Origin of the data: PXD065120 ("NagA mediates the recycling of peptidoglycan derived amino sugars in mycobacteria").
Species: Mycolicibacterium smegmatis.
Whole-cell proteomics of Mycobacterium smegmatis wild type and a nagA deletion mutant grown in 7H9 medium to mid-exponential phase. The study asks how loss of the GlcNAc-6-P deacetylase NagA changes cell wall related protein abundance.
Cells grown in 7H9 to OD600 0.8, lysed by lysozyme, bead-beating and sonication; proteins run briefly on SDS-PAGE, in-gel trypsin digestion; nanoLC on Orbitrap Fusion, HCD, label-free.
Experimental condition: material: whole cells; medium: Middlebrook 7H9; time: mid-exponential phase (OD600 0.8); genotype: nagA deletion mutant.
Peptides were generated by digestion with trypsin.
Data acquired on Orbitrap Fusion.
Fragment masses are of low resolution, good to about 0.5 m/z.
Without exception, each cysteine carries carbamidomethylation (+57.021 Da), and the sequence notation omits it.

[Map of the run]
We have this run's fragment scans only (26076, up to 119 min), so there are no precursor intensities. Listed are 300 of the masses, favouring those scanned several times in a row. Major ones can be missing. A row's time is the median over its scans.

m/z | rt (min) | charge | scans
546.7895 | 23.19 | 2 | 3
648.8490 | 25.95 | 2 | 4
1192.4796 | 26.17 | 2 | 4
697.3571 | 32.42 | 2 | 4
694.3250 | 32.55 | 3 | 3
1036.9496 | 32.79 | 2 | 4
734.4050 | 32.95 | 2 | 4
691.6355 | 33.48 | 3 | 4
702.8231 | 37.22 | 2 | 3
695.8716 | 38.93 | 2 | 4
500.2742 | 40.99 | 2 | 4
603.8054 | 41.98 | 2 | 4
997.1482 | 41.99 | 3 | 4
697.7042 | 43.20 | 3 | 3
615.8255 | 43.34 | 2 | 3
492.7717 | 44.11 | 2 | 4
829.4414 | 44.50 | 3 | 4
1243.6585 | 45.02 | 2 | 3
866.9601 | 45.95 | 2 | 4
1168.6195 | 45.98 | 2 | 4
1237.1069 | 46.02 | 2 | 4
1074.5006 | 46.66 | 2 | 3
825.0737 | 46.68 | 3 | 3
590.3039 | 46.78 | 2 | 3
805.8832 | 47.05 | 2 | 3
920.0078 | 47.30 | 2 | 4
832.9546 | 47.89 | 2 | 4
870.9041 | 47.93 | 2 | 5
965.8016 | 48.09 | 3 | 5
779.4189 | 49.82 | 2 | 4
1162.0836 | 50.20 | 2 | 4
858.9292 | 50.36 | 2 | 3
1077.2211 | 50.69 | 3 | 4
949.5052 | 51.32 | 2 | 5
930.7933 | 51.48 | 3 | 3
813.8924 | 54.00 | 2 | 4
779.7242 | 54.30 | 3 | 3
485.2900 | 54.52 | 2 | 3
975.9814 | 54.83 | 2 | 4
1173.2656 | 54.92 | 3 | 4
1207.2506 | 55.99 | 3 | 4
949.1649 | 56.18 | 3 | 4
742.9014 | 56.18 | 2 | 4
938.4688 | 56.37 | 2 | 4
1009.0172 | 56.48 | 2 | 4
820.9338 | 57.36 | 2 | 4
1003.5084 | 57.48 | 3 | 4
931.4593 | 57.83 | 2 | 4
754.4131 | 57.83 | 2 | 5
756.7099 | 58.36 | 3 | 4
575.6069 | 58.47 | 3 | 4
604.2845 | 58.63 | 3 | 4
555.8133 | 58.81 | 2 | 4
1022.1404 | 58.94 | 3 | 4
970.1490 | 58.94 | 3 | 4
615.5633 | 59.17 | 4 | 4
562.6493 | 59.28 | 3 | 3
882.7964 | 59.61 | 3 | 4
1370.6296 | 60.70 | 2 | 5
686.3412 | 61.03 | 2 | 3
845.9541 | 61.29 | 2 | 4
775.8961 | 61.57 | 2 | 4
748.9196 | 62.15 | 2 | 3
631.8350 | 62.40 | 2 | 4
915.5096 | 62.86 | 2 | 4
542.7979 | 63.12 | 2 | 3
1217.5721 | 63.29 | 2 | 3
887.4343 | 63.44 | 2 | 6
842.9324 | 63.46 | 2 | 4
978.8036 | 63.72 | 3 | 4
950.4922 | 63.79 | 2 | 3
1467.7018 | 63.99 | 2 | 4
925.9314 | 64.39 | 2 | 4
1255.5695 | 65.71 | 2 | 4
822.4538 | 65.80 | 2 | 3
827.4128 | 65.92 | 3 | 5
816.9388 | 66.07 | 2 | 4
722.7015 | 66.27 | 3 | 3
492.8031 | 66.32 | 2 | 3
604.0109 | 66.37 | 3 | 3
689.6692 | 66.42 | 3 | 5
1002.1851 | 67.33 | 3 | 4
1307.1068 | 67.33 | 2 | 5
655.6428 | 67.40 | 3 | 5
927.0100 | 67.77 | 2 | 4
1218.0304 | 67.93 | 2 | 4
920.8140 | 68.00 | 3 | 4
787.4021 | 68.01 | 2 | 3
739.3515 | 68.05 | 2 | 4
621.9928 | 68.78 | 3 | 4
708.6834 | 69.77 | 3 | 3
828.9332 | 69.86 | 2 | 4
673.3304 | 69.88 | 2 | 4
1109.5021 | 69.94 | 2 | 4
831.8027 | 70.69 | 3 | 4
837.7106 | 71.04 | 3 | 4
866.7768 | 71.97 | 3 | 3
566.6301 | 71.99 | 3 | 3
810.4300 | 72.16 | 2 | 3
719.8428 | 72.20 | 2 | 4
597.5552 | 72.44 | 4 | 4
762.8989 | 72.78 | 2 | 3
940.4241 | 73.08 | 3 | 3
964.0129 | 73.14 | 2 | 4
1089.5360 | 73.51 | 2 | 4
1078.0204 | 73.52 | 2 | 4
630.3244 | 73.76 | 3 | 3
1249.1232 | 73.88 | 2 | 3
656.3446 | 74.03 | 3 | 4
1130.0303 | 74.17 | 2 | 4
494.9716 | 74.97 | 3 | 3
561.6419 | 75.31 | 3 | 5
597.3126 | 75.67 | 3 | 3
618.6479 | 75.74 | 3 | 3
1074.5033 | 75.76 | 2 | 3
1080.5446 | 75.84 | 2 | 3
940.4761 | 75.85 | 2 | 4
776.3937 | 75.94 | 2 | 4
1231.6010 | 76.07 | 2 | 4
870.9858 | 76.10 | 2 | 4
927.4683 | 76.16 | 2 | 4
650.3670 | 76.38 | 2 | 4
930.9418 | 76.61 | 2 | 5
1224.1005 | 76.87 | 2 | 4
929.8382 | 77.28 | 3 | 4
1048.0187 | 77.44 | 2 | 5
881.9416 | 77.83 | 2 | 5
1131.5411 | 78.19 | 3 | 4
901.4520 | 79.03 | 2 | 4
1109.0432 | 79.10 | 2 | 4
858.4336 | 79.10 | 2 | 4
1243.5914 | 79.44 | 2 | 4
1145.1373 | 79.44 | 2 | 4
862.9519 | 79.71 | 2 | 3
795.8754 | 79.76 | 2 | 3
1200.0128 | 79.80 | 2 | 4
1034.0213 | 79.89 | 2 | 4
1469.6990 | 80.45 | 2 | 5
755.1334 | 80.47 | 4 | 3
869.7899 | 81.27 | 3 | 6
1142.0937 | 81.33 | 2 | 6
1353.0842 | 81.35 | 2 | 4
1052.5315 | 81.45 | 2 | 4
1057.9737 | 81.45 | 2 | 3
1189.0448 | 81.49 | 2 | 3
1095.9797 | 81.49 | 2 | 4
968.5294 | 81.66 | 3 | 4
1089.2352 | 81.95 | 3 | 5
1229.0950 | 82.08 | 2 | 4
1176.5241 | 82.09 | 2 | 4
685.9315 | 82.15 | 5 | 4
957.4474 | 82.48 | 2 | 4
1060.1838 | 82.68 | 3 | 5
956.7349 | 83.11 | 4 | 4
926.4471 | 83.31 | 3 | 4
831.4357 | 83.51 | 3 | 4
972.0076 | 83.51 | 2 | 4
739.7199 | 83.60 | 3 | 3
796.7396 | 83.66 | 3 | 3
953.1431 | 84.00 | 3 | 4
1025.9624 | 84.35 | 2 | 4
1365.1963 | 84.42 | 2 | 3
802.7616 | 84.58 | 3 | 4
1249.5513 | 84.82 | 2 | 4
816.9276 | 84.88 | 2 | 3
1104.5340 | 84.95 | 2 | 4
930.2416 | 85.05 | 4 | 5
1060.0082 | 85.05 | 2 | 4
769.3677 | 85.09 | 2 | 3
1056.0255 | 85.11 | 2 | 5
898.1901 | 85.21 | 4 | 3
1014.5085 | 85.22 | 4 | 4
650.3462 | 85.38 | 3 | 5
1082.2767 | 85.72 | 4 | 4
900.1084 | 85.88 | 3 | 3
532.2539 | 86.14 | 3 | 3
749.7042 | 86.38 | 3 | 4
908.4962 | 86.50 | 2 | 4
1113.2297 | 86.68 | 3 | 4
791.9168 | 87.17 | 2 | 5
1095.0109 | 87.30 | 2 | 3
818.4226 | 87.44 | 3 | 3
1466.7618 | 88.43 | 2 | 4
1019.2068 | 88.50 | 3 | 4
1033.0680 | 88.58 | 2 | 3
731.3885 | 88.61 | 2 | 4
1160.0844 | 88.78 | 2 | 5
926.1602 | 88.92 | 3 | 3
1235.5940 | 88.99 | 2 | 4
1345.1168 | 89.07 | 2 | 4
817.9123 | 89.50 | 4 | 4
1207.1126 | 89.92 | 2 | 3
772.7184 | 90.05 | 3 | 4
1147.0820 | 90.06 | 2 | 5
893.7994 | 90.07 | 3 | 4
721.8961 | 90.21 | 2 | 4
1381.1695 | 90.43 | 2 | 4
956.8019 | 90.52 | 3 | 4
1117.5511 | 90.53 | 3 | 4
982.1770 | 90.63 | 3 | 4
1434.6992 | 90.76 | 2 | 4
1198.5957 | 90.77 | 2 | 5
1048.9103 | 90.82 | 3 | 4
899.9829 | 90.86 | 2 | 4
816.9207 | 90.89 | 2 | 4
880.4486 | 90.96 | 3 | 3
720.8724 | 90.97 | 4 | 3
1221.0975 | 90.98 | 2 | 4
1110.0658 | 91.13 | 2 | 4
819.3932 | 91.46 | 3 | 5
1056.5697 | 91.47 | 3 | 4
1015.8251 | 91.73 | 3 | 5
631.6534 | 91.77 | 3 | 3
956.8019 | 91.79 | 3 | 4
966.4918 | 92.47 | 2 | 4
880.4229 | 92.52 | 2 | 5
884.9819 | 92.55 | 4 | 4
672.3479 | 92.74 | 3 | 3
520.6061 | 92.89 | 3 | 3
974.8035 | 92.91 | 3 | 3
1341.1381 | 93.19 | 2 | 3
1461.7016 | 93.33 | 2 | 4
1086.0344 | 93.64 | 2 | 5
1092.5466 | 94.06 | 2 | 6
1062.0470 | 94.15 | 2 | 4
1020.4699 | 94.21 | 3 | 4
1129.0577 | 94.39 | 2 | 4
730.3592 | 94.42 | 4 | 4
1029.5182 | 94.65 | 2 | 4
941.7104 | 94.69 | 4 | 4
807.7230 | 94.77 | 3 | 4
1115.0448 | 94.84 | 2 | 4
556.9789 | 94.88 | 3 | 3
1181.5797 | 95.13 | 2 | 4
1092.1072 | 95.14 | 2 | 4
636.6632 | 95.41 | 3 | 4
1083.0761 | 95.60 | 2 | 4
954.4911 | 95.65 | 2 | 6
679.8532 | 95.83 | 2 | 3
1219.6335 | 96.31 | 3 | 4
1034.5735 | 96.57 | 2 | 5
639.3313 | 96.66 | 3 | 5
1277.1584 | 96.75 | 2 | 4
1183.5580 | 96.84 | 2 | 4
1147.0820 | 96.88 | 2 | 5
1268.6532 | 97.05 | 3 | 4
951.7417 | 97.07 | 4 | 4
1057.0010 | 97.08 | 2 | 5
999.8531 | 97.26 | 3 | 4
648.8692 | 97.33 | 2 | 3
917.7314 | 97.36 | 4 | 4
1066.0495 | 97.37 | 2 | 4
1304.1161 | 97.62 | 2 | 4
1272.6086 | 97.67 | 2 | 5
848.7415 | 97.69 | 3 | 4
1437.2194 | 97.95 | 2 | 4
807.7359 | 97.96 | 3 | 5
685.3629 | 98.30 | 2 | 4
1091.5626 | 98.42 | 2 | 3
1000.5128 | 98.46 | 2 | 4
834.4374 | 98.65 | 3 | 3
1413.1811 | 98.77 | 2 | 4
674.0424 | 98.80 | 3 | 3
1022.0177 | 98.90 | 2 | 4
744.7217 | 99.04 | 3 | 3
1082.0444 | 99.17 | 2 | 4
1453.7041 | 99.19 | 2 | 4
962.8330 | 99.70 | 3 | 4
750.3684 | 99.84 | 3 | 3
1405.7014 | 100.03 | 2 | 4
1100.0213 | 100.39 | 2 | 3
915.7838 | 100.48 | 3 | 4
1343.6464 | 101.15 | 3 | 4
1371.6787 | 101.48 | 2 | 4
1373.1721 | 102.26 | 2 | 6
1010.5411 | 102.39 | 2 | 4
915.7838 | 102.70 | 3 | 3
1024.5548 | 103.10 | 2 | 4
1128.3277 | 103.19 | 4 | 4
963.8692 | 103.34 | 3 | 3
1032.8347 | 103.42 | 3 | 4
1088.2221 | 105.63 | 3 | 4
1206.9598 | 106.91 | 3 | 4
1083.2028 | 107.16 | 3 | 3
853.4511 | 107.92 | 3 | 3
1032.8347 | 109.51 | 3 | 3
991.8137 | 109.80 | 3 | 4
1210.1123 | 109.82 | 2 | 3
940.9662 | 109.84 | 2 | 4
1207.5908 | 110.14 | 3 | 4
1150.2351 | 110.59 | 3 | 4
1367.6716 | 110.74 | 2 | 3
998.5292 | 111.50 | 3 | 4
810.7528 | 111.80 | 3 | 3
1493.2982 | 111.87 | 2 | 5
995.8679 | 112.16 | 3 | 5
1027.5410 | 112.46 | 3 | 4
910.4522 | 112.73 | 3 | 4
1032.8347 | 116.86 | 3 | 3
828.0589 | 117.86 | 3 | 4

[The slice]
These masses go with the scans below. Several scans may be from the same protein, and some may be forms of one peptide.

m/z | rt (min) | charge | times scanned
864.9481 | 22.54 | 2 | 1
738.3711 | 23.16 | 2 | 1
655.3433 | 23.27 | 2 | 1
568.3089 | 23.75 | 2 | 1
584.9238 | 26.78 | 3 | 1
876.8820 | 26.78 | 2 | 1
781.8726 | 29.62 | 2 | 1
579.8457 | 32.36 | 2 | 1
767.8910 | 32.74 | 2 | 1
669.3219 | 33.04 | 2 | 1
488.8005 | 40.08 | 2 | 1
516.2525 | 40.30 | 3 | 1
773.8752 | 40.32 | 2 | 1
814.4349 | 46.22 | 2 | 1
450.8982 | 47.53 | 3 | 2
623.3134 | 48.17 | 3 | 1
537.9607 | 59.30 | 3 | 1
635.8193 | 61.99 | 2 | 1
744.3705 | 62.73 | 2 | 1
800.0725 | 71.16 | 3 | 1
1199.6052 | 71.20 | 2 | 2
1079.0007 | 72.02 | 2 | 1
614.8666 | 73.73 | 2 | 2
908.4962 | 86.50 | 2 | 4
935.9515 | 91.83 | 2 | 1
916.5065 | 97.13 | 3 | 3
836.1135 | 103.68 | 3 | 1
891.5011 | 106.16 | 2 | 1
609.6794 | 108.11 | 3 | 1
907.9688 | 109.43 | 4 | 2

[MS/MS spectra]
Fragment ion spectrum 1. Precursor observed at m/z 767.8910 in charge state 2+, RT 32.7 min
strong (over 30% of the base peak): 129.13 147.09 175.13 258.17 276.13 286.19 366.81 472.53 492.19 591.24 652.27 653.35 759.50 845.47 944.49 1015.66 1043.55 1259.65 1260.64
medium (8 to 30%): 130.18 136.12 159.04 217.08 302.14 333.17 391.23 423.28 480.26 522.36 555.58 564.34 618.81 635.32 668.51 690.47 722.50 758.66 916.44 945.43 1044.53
Ranked matches:
1. YRDEAPIVVTDEK	0.99
Fragment matches:
129.13 → y1-H2O+
147.09 → y1+
258.17 → y2-H2O+
276.13 → y2+
302.14 → b2-H2O+
366.81 → b6++
391.23 → y3+
423.28 → b7++
492.19 → y4+
522.36 → b9++
564.34 → b4+
591.24 → y5+
635.32 → b5+
690.47 → y6+
758.66 → precursor-H2O++
845.47 → b7+
916.44 → a8+
944.49 → b8+
945.43 → b8+ isotope
1043.55 → b9+
1044.53 → b9+ isotope
1259.65 → b11+
1260.64 → b11+ isotope

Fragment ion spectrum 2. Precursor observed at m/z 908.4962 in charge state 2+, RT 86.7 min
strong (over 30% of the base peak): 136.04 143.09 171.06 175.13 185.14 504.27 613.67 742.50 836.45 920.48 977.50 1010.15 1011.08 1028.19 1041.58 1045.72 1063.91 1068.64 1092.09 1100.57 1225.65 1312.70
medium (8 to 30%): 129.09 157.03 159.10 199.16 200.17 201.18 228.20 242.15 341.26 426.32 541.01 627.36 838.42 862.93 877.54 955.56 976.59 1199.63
Ranked matches:
1. GLAYVLVGEDGTLGGPVAK	0.90
Fragment matches:
129.09 → y1-H2O+
136.04 → Imm-Y
143.09 → a2+
171.06 → b2+
200.17 → y2-H2O+
242.15 → b3+
504.27 → b5+
742.50 → y8+
1100.57 → y12+
1199.63 → y13+
1312.70 → y14+

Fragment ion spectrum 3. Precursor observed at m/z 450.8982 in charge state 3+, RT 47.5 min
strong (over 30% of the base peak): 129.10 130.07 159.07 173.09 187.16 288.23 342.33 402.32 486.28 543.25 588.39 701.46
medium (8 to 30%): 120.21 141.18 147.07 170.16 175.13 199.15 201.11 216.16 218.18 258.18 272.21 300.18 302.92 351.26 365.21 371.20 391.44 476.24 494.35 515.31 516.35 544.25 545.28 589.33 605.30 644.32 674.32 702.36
Ranked matches:
1. RTLDGWQEFAK	0.99
Fragment matches:
120.21 → Imm-F
129.10 → a1+ or y1-H2O+
130.07 → b2++ or y1-NH3+
147.07 → y1+
159.07 → Imm-W
201.11 → y2-NH3+
218.18 → y2+
258.18 → b2+
272.21 → b5++
365.21 → y3+
371.20 → b3+
476.24 → y4-H2O+
486.28 → b4+
494.35 → y4+
543.25 → b5+
544.25 → b5+ isotope
605.30 → y5-NH3+

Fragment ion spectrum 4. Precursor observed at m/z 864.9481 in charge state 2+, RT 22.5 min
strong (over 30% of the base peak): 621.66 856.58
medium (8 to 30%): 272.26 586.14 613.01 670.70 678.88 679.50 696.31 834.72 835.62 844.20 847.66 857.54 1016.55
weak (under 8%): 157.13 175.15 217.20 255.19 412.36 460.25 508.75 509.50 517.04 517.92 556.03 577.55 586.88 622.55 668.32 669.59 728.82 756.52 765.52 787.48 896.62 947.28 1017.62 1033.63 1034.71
Ranked matches:
1. VTGDDAHHNLLQRPR	0.99
Fragment matches:
157.13 → y1-H2O+
175.15 → y1+
255.19 → y2-NH3+
272.26 → y2+
460.25 → a5+
586.14 → y9++
621.66 → y10++
668.32 → a7+
669.59 → y5+
678.88 → y11++
696.31 → b7+
765.52 → y6-NH3+
896.62 → y7+
947.28 → b9+
1016.55 → y8-NH3+
1017.62 → y8-NH3+ isotope
1033.63 → y8+

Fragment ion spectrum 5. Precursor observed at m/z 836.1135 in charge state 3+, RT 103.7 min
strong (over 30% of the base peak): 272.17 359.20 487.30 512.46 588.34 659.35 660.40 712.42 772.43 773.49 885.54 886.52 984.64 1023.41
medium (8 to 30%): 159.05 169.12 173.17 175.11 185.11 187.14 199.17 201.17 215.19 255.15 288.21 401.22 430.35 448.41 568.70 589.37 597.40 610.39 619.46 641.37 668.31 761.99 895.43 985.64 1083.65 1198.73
Ranked matches:
1. VTGHDGTVQQLTADVVLIATGASPR	0.99
Fragment matches:
173.17 → a2+
175.11 → y1+
201.17 → b2+
255.15 → y2-NH3+
272.17 → y2+
359.20 → y3+
430.35 → y4+
448.41 → b9++
487.30 → y5+
512.46 → b10++
568.70 → b11++
588.34 → y6+
589.37 → y6+ isotope
610.39 → b12-H2O++
619.46 → b12++
641.37 → y7-H2O+
659.35 → y7+
660.40 → y7+ isotope
668.31 → b7+
712.42 → b14++
761.99 → b15++
772.43 → y8+
773.49 → y8+ isotope
885.54 → y9+
886.52 → y9+ isotope
895.43 → b9+
984.64 → y10+
985.64 → y10+ isotope
1023.41 → b10+
1083.65 → y11+
1198.73 → y12+

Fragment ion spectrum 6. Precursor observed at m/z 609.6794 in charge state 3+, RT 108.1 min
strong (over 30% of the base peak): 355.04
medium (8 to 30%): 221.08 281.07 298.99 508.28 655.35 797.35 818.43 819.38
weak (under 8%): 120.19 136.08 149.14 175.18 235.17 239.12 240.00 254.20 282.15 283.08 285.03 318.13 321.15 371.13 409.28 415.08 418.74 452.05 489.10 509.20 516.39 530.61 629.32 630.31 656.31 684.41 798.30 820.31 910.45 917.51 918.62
Ranked matches:
1. IGM(ox)VVLPAIVYFVAYR	0.99
Fragment matches:
120.19 → Imm-F
136.08 → Imm-Y
175.18 → y1+
318.13 → b3+
321.15 → y2-NH3+
355.04 → b7-H2O++
409.28 → y3+
508.28 → y4+
509.20 → y4+ isotope
629.32 → b6+
630.31 → b6+ isotope
655.35 → y5+
797.35 → b8+
798.30 → b8+ isotope
818.43 → y6+
819.38 → y6+ isotope
910.45 → b9+
917.51 → y7+
918.62 → y7+ isotope

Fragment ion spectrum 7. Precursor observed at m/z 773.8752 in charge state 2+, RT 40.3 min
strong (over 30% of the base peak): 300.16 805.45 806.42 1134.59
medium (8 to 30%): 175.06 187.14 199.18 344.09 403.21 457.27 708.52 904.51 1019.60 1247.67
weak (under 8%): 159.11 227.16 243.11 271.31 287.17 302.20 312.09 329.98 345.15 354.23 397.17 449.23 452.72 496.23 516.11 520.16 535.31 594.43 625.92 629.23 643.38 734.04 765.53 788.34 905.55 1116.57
Ranked matches:
1. GELIDDVPGMAHHR	0.99
Fragment matches:
159.11 → a2+
175.06 → y1+
187.14 → b2+
300.16 → b3+
312.09 → y2+
403.21 → y7++
449.23 → y3+
452.72 → y8++
643.38 → b6+
708.52 → y6+
788.34 → y7-NH3+
805.45 → y7+
806.42 → y7+ isotope
904.51 → y8+
905.55 → y8+ isotope
1019.60 → y9+
1116.57 → y10-H2O+
1134.59 → y10+
1247.67 → y11+

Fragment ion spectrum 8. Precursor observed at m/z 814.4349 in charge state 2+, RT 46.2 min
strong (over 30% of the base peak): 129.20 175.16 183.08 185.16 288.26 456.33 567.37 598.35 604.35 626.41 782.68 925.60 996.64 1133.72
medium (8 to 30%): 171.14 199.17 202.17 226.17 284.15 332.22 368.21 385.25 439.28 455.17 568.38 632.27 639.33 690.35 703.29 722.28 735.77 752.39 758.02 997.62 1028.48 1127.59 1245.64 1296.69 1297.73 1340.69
Ranked matches:
1. IAM(ox)YHALGEAVAPIR	0.99
Fragment matches:
175.16 → y1+
185.16 → b2+
288.26 → y2+
332.22 → b3+
368.21 → y3-NH3+
385.25 → y3+
439.28 → y4-NH3+
456.33 → y4+
567.37 → y11++
604.35 → a5+
626.41 → y6+
632.27 → b5+
703.29 → b6+
722.28 → y13++
758.02 → y14++
925.60 → y9+
996.64 → y10+
997.62 → y10+ isotope
1133.72 → y11+
1296.69 → y12+
1297.73 → y12+ isotope
1340.69 → b13+

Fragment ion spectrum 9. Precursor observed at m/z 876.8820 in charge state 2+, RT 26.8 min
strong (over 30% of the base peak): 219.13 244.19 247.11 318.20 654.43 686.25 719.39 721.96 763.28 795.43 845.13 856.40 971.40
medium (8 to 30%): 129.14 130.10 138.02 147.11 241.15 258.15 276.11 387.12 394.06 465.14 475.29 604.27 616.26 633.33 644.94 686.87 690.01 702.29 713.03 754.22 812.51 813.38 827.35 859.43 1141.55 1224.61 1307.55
Ranked matches:
1. VFAM(ox)M(ox)GIDHDEAQEK	0.99
Fragment matches:
129.14 → y1-H2O+
130.10 → y1-NH3+
147.11 → y1+
219.13 → a2+
247.11 → b2+
258.15 → y2-H2O+
276.11 → y2+
318.20 → b3+
387.12 → y3-NH3+
465.14 → b4+
475.29 → y4+
604.27 → y5+
644.94 → y11++
702.29 → y6-NH3+
719.39 → y6+
827.35 → y14++
856.40 → y7+
971.40 → y8+
1141.55 → y10+

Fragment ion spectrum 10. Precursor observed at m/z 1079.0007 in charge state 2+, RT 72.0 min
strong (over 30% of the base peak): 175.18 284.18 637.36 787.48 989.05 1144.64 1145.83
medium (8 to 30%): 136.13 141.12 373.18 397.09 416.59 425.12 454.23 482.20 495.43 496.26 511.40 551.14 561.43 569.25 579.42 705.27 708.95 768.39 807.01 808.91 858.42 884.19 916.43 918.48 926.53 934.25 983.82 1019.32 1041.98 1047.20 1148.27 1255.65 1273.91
Ranked matches:
1. TDPADLGDVEPLADDTASQAR	0.90
Fragment matches:
175.18 → y1+
482.20 → b5-H2O+
637.36 → y12++
884.19 → b9+
916.43 → y9-H2O+
934.25 → y9+
1047.20 → y10+
1144.64 → y11+
1145.83 → y11+ isotope

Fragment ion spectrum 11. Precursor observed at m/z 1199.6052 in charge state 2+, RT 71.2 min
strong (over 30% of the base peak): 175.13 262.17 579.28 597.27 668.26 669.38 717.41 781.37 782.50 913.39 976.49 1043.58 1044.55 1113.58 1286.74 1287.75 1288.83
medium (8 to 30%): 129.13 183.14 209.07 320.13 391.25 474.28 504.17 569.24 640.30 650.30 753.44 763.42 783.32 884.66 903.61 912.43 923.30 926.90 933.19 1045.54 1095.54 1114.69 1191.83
Ranked matches:
1. TVDGSHALMTVGSVPNTSGLGLER	0.90
Fragment matches:
175.13 → y1+
183.14 → b2-H2O+
474.28 → y4+
569.24 → a6+
579.28 → b6-H2O+
597.27 → b6+
640.30 → a7+
650.30 → b7-H2O+
668.26 → b7+
753.44 → a8+
763.42 → b8-H2O+
781.37 → b8+
912.43 → b9+
1043.58 → y10+
1095.54 → b11-NH3+
1286.74 → y13+

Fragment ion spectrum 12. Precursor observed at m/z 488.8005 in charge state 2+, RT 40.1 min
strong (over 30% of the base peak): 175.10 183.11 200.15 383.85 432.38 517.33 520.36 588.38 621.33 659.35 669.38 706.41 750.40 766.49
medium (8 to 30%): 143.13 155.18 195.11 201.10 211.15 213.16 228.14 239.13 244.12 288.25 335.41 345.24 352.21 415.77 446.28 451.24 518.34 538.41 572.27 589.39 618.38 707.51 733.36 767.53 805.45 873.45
Ranked matches:
1. LPPPNAVLR	0.99
Fragment matches:
175.10 → y1+
183.11 → a2+
211.15 → b2+
288.25 → y2+
335.41 → y6++
383.85 → y7++
432.38 → y8++
572.27 → y5+ or b6-H2O+
669.38 → y6+
766.49 → y7+
767.53 → y7+ isotope

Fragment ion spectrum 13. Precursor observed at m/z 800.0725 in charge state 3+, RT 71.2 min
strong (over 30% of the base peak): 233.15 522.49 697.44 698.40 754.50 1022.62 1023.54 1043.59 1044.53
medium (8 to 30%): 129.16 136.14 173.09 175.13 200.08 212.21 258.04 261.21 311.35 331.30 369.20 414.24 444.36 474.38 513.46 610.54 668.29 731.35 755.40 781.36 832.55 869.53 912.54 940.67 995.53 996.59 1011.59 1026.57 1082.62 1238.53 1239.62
The same neutral mass as scan 11, at another charge and at about the same time. The peaks in common include that scan's b7+, b8+, b9+, y1+, y4+ and y10+.
Ranked matches:
1. TVDGSHALMTVGSVPNTSGLGLER	0.90
Fragment matches:
173.09 → a2+
175.13 → y1+
474.38 → y4+
522.49 → y10++
668.29 → b7+
731.35 → y7+
781.36 → b8+
832.55 → y8+
912.54 → b9+
995.53 → b10-H2O+
1026.57 → y10-NH3+
1043.59 → y10+
1044.53 → y10+ isotope

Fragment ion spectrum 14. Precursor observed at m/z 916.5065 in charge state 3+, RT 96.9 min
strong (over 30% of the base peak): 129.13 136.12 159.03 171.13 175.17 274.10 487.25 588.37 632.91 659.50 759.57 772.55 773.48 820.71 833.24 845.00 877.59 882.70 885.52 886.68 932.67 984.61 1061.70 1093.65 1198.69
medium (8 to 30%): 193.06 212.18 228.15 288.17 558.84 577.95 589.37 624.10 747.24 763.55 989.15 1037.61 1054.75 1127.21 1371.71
Relative to scan 5, this peptide measures about 241.18 Da heavier. Recurring here: that scan's y1+, y5+, y6+, y8+, y9+, y10+ and y12+. Moved by the same mass, divided by the ion's charge: that scan's b10++ to 632.91 (b12++ here), b14++ to 833.24 (b16++ here), b15++ to 882.70 (b17++ here).
Ranked matches:
1. IKVTGHDGTVQQLTADVVLIATGASPR	0.90
Fragment matches:
171.13 → b3++
175.17 → y1+
487.25 → y5+
588.37 → y6+
589.37 → y6+ isotope
624.10 → b12-H2O++
632.91 → b12++
659.50 → y7+ or b19+++
763.55 → y23-H2O+++
772.55 → y8+
773.48 → y8+ isotope
833.24 → b16++
882.70 → b17++
885.52 → y9+
886.68 → y9+ isotope
984.61 → y10+
1198.69 → y12+

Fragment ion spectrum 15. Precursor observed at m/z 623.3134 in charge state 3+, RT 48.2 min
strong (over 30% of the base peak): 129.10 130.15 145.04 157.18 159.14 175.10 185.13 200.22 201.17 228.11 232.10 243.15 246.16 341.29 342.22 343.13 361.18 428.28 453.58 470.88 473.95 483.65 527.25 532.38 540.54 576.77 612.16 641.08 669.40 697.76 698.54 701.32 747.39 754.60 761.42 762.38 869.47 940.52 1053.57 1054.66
Ranked matches:
1. SGTDINGAVLAAEHQTAGR	0.99
Fragment matches:
145.04 → b2+
157.18 → y1-H2O+
175.10 → y1+
228.11 → b3-H2O+
232.10 → y2+
246.16 → b3+
343.13 → b4-H2O+
361.18 → b4+
470.88 → y9++
527.25 → y10++
532.38 → y5+
576.77 → y11++
641.08 → y13++
669.40 → y6+
697.76 → y14++
754.60 → y15++
869.47 → y8+
940.52 → y9+
1053.57 → y10+
1054.66 → y10+ isotope

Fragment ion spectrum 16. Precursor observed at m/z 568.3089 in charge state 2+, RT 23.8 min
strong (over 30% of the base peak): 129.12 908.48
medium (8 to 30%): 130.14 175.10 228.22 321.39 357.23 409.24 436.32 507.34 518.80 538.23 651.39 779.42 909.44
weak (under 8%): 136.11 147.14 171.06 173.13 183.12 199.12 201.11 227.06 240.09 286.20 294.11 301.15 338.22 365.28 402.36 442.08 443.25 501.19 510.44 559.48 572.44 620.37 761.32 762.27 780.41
Ranked matches:
1. VKEQIEAYR	0.99
Fragment matches:
136.11 → Imm-Y
175.10 → y1+
228.22 → b2+
338.22 → y2+
357.23 → b3+
409.24 → y3+
518.80 → y8++
538.23 → y4+
559.48 → precursor-H2O++
651.39 → y5+
761.32 → y6-H2O+
779.42 → y6+
908.48 → y7+
909.44 → y7+ isotope

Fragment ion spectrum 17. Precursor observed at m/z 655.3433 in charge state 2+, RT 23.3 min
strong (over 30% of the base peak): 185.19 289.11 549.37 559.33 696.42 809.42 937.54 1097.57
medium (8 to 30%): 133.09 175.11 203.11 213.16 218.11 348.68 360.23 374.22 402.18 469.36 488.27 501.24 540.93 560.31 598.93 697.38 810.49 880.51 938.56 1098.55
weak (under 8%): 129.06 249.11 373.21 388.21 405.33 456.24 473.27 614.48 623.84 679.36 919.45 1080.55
Ranked matches:
1. LVCGAIHAQNAR	0.99
Fragment matches:
175.11 → y1+
185.19 → a2+
213.16 → b2+
348.68 → y6++
360.23 → y3+
373.21 → b3+
402.18 → a4+
405.33 → y7++
469.36 → y9++
473.27 → a5+
488.27 → y4+
501.24 → b5+
549.37 → y10++
559.33 → y5+
560.31 → y5+ isotope
598.93 → y11++
614.48 → b6+
679.36 → y6-NH3+
696.42 → y6+
697.38 → y6+ isotope
809.42 → y7+
810.49 → y7+ isotope
880.51 → y8+
919.45 → y9-H2O+
937.54 → y9+
938.56 → y9+ isotope
1080.55 → y10-NH3+
1097.57 → y10+
1098.55 → y10+ isotope

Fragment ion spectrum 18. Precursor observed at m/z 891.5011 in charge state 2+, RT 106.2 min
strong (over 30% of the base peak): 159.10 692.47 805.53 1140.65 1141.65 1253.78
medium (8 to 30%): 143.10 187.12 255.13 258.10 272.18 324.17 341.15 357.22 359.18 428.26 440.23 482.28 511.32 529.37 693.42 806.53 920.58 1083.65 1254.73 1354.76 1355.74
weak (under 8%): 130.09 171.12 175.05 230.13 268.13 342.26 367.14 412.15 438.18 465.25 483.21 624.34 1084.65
Ranked matches:
1. AVWATIGYDLPLPLPR	0.99
Fragment matches:
143.10 → a2+
159.10 → Imm-W
171.12 → b2+
175.05 → y1+
255.13 → y2-NH3+
272.18 → y2+
357.22 → b3+
367.14 → y3-H2O+
428.26 → b4+
465.25 → y4-NH3+
482.28 → y4+
483.21 → y4+ isotope
511.32 → b5-H2O+
529.37 → b5+
624.34 → b6-H2O+
692.47 → y6+
693.42 → y6+ isotope
805.53 → y7+
806.53 → y7+ isotope
920.58 → y8+
1083.65 → y9+
1084.65 → y9+ isotope
1140.65 → y10+
1141.65 → y10+ isotope
1253.78 → y11+
1254.73 → y11+ isotope
1354.76 → y12+
1355.74 → y12+ isotope

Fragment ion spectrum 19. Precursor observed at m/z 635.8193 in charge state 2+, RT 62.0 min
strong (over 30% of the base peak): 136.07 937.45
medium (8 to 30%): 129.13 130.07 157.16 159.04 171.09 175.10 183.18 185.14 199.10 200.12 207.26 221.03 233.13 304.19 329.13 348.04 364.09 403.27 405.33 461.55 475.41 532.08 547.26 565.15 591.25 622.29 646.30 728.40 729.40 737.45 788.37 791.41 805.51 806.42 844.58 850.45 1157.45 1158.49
Ranked matches:
1. LGYSIDFEQAK	0.99
Fragment matches:
129.13 → y1-H2O+
136.07 → Imm-Y
171.09 → b2+
329.13 → y3-NH3+
403.27 → b4-H2O+
622.29 → y5+
737.45 → y6+
850.45 → y7+
937.45 → y8+
1157.45 → y10+
1158.49 → y10+ isotope

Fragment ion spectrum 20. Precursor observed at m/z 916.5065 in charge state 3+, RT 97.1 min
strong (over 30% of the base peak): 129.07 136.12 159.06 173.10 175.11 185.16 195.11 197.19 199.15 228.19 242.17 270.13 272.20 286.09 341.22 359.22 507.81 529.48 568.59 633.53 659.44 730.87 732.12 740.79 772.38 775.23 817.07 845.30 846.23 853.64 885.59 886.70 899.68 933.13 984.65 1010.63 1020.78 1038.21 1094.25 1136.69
The same precursor as scan 14 and at about the same time. Recurring here: that scan's y1+, y8+, y9+ and y10+.
Ranked matches:
1. IKVTGHDGTVQQLTADVVLIATGASPR	0.90
Fragment matches:
175.11 → y1+
242.17 → b2+
272.20 → y2+
341.22 → b3+
359.22 → y3+
659.44 → y7+
772.38 → y8+
775.23 → b15++
885.59 → y9+
886.70 → y9+ isotope
984.65 → y10+
1136.69 → b11+

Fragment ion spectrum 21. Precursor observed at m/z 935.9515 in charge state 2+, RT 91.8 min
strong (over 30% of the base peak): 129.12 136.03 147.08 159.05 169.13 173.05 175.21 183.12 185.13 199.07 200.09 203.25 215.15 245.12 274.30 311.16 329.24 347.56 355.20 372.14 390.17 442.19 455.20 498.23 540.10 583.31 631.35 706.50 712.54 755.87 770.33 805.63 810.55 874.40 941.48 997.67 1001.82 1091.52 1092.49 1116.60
Ranked matches:
1. IEFDSYSPDEIVEISK	0.35
Fragment matches:
129.12 → y1-H2O+
136.03 → Imm-Y
147.08 → y1+
215.15 → a2+
372.14 → b3-H2O+
390.17 → b3+
1116.60 → y10+

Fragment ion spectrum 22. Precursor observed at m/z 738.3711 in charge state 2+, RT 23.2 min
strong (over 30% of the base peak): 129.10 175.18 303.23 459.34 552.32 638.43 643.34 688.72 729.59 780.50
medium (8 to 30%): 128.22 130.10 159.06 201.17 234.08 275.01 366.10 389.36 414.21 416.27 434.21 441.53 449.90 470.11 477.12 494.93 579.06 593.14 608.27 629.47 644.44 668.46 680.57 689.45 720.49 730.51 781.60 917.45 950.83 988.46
Compared with scan 4, the neutral mass is about 253.15 Da lighter. Recurring here: scan 4's y1+. Moved by the same mass, divided by the ion's charge: that scan's y5+ to 416.27 (y3+ here), y7+ to 643.34 (y5+ here), y8+ to 780.50 (y6+ here), y9++ to 459.34 (y7++ here), y10++ to 494.93 (y8++ here).
Ranked matches:
1. VTGDDAHHNLLQR	0.99
Fragment matches:
175.18 → y1+
201.17 → b2+
303.23 → y2+
416.27 → y3+
459.34 → y7++
494.93 → y8++
552.32 → y9++
629.47 → y11-H2O++
638.43 → y11++
643.34 → y5+
644.44 → y5+ isotope
688.72 → y12++
729.59 → precursor-H2O++
780.50 → y6+
781.60 → y6+ isotope
917.45 → y7+
988.46 → y8+

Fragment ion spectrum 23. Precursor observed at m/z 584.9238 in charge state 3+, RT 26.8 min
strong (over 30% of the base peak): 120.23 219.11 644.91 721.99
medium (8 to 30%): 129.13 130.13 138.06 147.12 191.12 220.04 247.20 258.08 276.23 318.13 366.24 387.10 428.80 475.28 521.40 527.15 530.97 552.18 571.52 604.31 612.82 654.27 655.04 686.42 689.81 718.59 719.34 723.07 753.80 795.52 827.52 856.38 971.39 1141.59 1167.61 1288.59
The same neutral mass as scan 9, at another charge and at about the same time. Shared peaks include that scan's y4+, y5+, y6+, y7+, y8+, y10+, y11++ and y14++.
Ranked matches:
1. VFAM(ox)M(ox)GIDHDEAQEK	0.99
Fragment matches:
120.23 → Imm-F
129.13 → y1-H2O+
147.12 → y1+
219.11 → a2+
247.20 → b2+
258.08 → y2-H2O+
276.23 → y2+
318.13 → b3+
387.10 → y3-NH3+
428.80 → y7++
475.28 → y4+
552.18 → y14+++
571.52 → y10++
604.31 → y5+
644.91 → y11++
718.59 → y12++
719.34 → y6+
753.80 → y13++
827.52 → y14++
856.38 → y7+
971.39 → y8+
1141.59 → y10+
1288.59 → y11+

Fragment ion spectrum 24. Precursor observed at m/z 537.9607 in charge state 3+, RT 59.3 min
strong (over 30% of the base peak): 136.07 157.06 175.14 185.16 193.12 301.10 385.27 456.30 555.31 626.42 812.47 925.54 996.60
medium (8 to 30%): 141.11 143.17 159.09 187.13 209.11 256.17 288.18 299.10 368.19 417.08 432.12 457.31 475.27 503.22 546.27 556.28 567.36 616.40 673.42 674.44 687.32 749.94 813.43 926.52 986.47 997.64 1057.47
Against scan 8, the neutral mass is about 15.99 Da lighter. The peaks in common include that scan's y1+, y2+, y3+, y4+, y6+, y9+, y10+ and y11++. Shifted by that mass, divided by the ion's charge: that scan's b5+ to 616.40, b6+ to 687.32, y14++ to 749.94.
Ranked matches:
1. IAMYHALGEAVAPIR	0.99
Fragment matches:
136.07 → Imm-Y
157.06 → a2+ or y1-H2O+
175.14 → y1+
185.16 → b2+
193.12 → y3++
288.18 → y2+
368.19 → y3-NH3+
385.27 → y3+
456.30 → y4+
457.31 → y4+ isotope
555.31 → y5+
556.28 → y5+ isotope
567.36 → y11++
616.40 → b5+
626.42 → y6+
687.32 → b6+
749.94 → y14++
812.47 → y8+
813.43 → y8+ isotope
925.54 → y9+
926.52 → y9+ isotope
986.47 → b9+
996.60 → y10+
997.64 → y10+ isotope
1057.47 → b10+

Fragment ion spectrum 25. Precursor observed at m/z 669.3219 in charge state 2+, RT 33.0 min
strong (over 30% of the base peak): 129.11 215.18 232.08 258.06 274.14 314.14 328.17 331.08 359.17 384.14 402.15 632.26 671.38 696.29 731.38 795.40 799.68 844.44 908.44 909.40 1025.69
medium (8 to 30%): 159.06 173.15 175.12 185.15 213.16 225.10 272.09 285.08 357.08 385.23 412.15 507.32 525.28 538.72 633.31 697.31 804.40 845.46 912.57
Ranked matches:
1. TGDGVLVTM(ox)TDGR	0.99
Fragment matches:
159.06 → b2+
175.12 → y1+
232.08 → y2+
274.14 → b3+
331.08 → b4+
402.15 → a5+
412.15 → b5-H2O+
525.28 → b6-H2O+
696.29 → y6+
697.31 → y6+ isotope
795.40 → y7+
908.44 → y8+
909.40 → y8+ isotope

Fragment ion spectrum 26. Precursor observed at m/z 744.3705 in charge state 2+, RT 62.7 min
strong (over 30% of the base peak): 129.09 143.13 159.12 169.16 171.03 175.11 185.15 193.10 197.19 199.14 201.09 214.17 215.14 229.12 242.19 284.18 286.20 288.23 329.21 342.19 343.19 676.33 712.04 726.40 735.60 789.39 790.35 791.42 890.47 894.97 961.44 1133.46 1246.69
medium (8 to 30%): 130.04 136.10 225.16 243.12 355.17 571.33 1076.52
Ranked matches:
1. QLLGDAVDIDESGR	0.99
Fragment matches:
175.11 → y1+
214.17 → a2+
225.16 → b2-NH3+
242.19 → b2+
355.17 → b3+
676.33 → y6+
735.60 → precursor-H2O++
791.42 → y7+
890.47 → y8+
961.44 → y9+
1076.52 → y10+
1133.46 → y11+
1246.69 → y12+

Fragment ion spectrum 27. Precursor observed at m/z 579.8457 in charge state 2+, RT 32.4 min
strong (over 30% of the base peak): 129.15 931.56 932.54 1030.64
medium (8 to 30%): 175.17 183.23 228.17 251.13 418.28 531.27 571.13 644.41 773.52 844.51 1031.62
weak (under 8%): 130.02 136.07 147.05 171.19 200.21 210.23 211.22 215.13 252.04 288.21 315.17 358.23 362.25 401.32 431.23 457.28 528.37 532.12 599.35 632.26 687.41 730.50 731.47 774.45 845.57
Ranked matches:
1. KVSAELLTAAR	0.99
Fragment matches:
175.17 → y1+
200.21 → a2+
210.23 → b2-H2O+
228.17 → b2+
315.17 → b3+
358.23 → a4+
401.32 → y4-NH3+
418.28 → y4+
531.27 → y5+
532.12 → y5+ isotope
571.13 → precursor-H2O++
644.41 → y6+
773.52 → y7+
774.45 → y7+ isotope
844.51 → y8+
845.57 → y8+ isotope
931.56 → y9+
932.54 → y9+ isotope
1030.64 → y10+
1031.62 → y10+ isotope

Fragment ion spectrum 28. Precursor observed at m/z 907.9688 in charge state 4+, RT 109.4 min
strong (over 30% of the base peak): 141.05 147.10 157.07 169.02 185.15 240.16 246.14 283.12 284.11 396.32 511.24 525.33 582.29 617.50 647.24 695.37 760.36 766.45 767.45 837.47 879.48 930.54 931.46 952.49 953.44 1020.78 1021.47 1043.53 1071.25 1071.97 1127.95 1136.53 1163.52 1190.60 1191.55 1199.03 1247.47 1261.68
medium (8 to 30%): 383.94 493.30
Ranked matches:
1. LAPGQLDAIAADPAALTSLDYYHAFLGLLGNDDVK	0.99
Fragment matches:
147.10 → y1+
157.07 → a2+
185.15 → b2+
246.14 → y2+
383.94 → b8++
647.24 → y6+
695.37 → b7+
760.36 → y7+
766.45 → b8+
767.45 → b8+ isotope
879.48 → b9+
930.54 → y9+
931.46 → y9+ isotope
1020.78 → y18++
1021.47 → b11+
1043.53 → y10+
1071.25 → y19++
1127.95 → y20++
1136.53 → b12+
1163.52 → y21++
1190.60 → y11+
1191.55 → y11+ isotope
1199.03 → y22++
1247.47 → y23++
1261.68 → y12+

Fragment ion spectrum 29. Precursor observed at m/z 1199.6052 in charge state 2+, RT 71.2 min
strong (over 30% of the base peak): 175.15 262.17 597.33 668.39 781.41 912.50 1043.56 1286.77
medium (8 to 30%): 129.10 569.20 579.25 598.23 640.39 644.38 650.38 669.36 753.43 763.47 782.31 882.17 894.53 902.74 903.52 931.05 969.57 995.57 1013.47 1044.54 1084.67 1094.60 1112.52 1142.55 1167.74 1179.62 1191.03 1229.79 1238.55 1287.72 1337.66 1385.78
Same precursor as scan 11 and at about the same time. The peaks in common include that scan's b6+, b7+, b8+, b9+, y1+, y10+ and y13+.
Ranked matches:
1. TVDGSHALMTVGSVPNTSGLGLER	0.99
Fragment matches:
175.15 → y1+
569.20 → a6+
579.25 → b6-H2O+
597.33 → b6+
598.23 → b6+ isotope
640.39 → a7+
644.38 → y6+
650.38 → b7-H2O+
668.39 → b7+
669.36 → b7+ isotope
753.43 → a8+
763.47 → b8-H2O+
781.41 → b8+
782.31 → b8+ isotope
894.53 → b9-H2O+
912.50 → b9+
995.57 → b10-H2O+
1013.47 → b10+
1043.56 → y10+
1044.54 → y10+ isotope
1094.60 → b11-H2O+
1112.52 → b11+
1142.55 → y11+
1229.79 → y12+
1238.55 → b13-H2O+
1286.77 → y13+
1287.72 → y13+ isotope
1337.66 → b14-H2O+
1385.78 → y14+

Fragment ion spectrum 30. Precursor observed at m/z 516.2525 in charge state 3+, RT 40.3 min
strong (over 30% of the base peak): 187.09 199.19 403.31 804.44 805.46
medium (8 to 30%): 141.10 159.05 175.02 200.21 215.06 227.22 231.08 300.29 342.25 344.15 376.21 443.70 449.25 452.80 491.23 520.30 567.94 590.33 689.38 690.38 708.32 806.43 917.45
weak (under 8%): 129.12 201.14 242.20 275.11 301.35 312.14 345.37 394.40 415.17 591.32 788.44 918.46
Same neutral mass as scan 7, at another charge and at about the same time. Shared peaks include that scan's b3+, y1+, y2+, y3+, y6+, y7+, y7++ and y8++.
Ranked matches:
1. GELIDDVPGMAHHR	0.99
Fragment matches:
159.05 → a2+
175.02 → y1+
187.09 → b2+
300.29 → b3+
312.14 → y2+
394.40 → y7-H2O++
403.31 → y7++
449.25 → y3+
452.80 → y8++
520.30 → y4+
567.94 → y10++
708.32 → y6+
788.44 → y7-NH3+
805.46 → y7+
806.43 → y7+ isotope

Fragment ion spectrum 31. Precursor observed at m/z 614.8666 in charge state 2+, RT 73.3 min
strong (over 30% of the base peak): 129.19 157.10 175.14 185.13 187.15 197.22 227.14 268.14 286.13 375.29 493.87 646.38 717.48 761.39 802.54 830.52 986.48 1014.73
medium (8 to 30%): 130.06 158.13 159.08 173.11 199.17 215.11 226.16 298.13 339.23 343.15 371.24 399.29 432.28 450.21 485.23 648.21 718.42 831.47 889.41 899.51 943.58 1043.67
Ranked matches:
1. ITALLAGVDSIR	0.99
Fragment matches:
157.10 → y1-H2O+
175.14 → y1+
187.15 → a2+
197.22 → b2-H2O+
215.11 → b2+
268.14 → b3-H2O+
286.13 → b3+
371.24 → a4+
375.29 → y3+
399.29 → b4+
646.38 → y6+
717.48 → y7+
718.42 → y7+ isotope
830.52 → y8+
831.47 → y8+ isotope
943.58 → y9+
1014.73 → y10+

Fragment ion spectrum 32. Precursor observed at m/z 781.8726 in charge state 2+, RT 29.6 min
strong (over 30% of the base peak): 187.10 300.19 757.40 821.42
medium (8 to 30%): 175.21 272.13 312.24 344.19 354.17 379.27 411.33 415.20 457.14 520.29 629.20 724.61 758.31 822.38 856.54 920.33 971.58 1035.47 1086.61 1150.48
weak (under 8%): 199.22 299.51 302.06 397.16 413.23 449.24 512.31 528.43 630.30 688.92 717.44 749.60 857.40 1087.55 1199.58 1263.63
Relative to scan 7, the neutral mass is about 15.99 Da heavier. Shared peaks include scan 7's b2+, b3+, y1+, y2+ and y3+. Moved by the same mass, divided by the ion's charge: scan 7's y7+ to 821.42, y7++ to 411.33, y8+ to 920.33, y9+ to 1035.47, y10+ to 1150.48.
Ranked matches:
1. GELIDDVPGM(ox)AHHR	0.99
Fragment matches:
175.21 → y1+
187.10 → b2+
272.13 → a3+
300.19 → b3+
312.24 → y2+
411.33 → y7++
413.23 → b4+
449.24 → y3+
520.29 → y4+
528.43 → b5+
688.92 → y12++
821.42 → y7+
822.38 → y7+ isotope
920.33 → y8+
1035.47 → y9+
1086.61 → a11+
1150.48 → y10+
1263.63 → y11+

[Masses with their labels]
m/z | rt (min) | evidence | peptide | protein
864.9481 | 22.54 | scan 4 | VTGDDAHHNLLQRPR | Cytochrome bc1 complex cytochrome b subunit (A0R052)
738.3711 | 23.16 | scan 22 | VTGDDAHHNLLQR | Cytochrome bc1 complex cytochrome b subunit (A0R052)
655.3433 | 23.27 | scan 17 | LVCGAIHAQNAR | Beta-Ig-H3/fasciclin (I7FJJ8)
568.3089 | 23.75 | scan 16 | VKEQIEAYR | eccA1
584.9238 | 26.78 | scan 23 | VFAM(ox)M(ox)GIDHDEAQEK | aspS
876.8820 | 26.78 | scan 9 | VFAM(ox)M(ox)GIDHDEAQEK | aspS
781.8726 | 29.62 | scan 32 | GELIDDVPGM(ox)AHHR | NAD(P)H dehydrogenase (quinone) (A0QT69)
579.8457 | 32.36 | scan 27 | KVSAELLTAAR | etfA
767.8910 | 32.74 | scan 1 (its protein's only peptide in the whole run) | YRDEAPIVVTDEK | Amidohydrolase (I7GB20) (rests on one peptide)
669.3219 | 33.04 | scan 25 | TGDGVLVTM(ox)TDGR | NAD(P)H dehydrogenase (quinone) (A0QT69)
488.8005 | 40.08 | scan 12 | LPPPNAVLR | MaoC-like dehydratase (I7F5F7)
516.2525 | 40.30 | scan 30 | GELIDDVPGMAHHR | NAD(P)H dehydrogenase (quinone) (A0QT69)
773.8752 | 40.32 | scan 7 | GELIDDVPGMAHHR | NAD(P)H dehydrogenase (quinone) (A0QT69)
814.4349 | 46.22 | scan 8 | IAM(ox)YHALGEAVAPIR | NAD(P)H dehydrogenase (quinone) (A0QT69)
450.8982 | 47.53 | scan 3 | RTLDGWQEFAK | aspS
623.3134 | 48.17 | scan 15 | SGTDINGAVLAAEHQTAGR | birA
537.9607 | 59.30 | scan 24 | IAMYHALGEAVAPIR | NAD(P)H dehydrogenase (quinone) (A0QT69)
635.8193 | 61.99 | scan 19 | LGYSIDFEQAK | NAD(P)H dehydrogenase (quinone) (A0QT69)
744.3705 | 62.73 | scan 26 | QLLGDAVDIDESGR | birA
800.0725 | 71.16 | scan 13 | TVDGSHALMTVGSVPNTSGLGLER | NAD(P)H dehydrogenase (quinone) (A0QT69)
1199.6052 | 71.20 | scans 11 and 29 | TVDGSHALMTVGSVPNTSGLGLER | NAD(P)H dehydrogenase (quinone) (A0QT69)
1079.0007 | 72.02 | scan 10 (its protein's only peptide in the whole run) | TDPADLGDVEPLADDTASQAR | Uncharacterized protein (I7GFU6) (rests on one peptide)
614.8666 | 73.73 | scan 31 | ITALLAGVDSIR | aspS
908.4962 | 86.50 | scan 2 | GLAYVLVGEDGTLGGPVAK | aspS
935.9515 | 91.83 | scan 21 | IEFDSYSPDEIVEISK (only a guess) | eccA1, if the peptide is right
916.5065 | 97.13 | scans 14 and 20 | IKVTGHDGTVQQLTADVVLIATGASPR | NAD(P)H dehydrogenase (quinone) (A0QT69)
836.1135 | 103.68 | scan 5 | VTGHDGTVQQLTADVVLIATGASPR | NAD(P)H dehydrogenase (quinone) (A0QT69)
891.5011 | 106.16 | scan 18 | AVWATIGYDLPLPLPR | aspS
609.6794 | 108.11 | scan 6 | IGM(ox)VVLPAIVYFVAYR | Cytochrome bc1 complex cytochrome b subunit (A0R052)
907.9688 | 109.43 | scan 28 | LAPGQLDAIAADPAALTSLDYYHAFLGLLGNDDVK | Beta-Ig-H3/fasciclin (I7FJJ8)

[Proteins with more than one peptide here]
- Scans 2, 3, 9, 18, 23 and 31: 5 peptides of Aspartate--tRNA(Asp/Asn) ligase (aspS, A0QWN3). These scans cover residues 253-268, 325-335, 341-359, 499-513 and 538-549 of its 598 residues.
- Scans 4, 6 and 22: 3 peptides of Cytochrome bc1 complex cytochrome b subunit (MSMEG_4263, A0R052). These scans cover residues 354-368 and 413-428 of its 546 residues.
- Scans 5, 7, 8, 11, 13, 14, 19, 20, 24, 25, 29, 30 and 32: 7 peptides of NAD(P)H dehydrogenase (quinone) (MSMEG_1735, A0QT69). These scans cover residues 70-80, 117-157, 252-288 and 334-348 of its 471 residues.
- Scans 15 and 26: 2 peptides of biotin--[biotin carboxyl-carrier protein] ligase (birA, I7G4Z9). These scans cover residues 48-66 and 234-247 of its 270 residues.
- Scans 17 and 28: 2 peptides of Beta-Ig-H3/fasciclin (MSMEI_5061, I7FJJ8). These scans cover residues 118-152 and 180-191 of its 251 residues.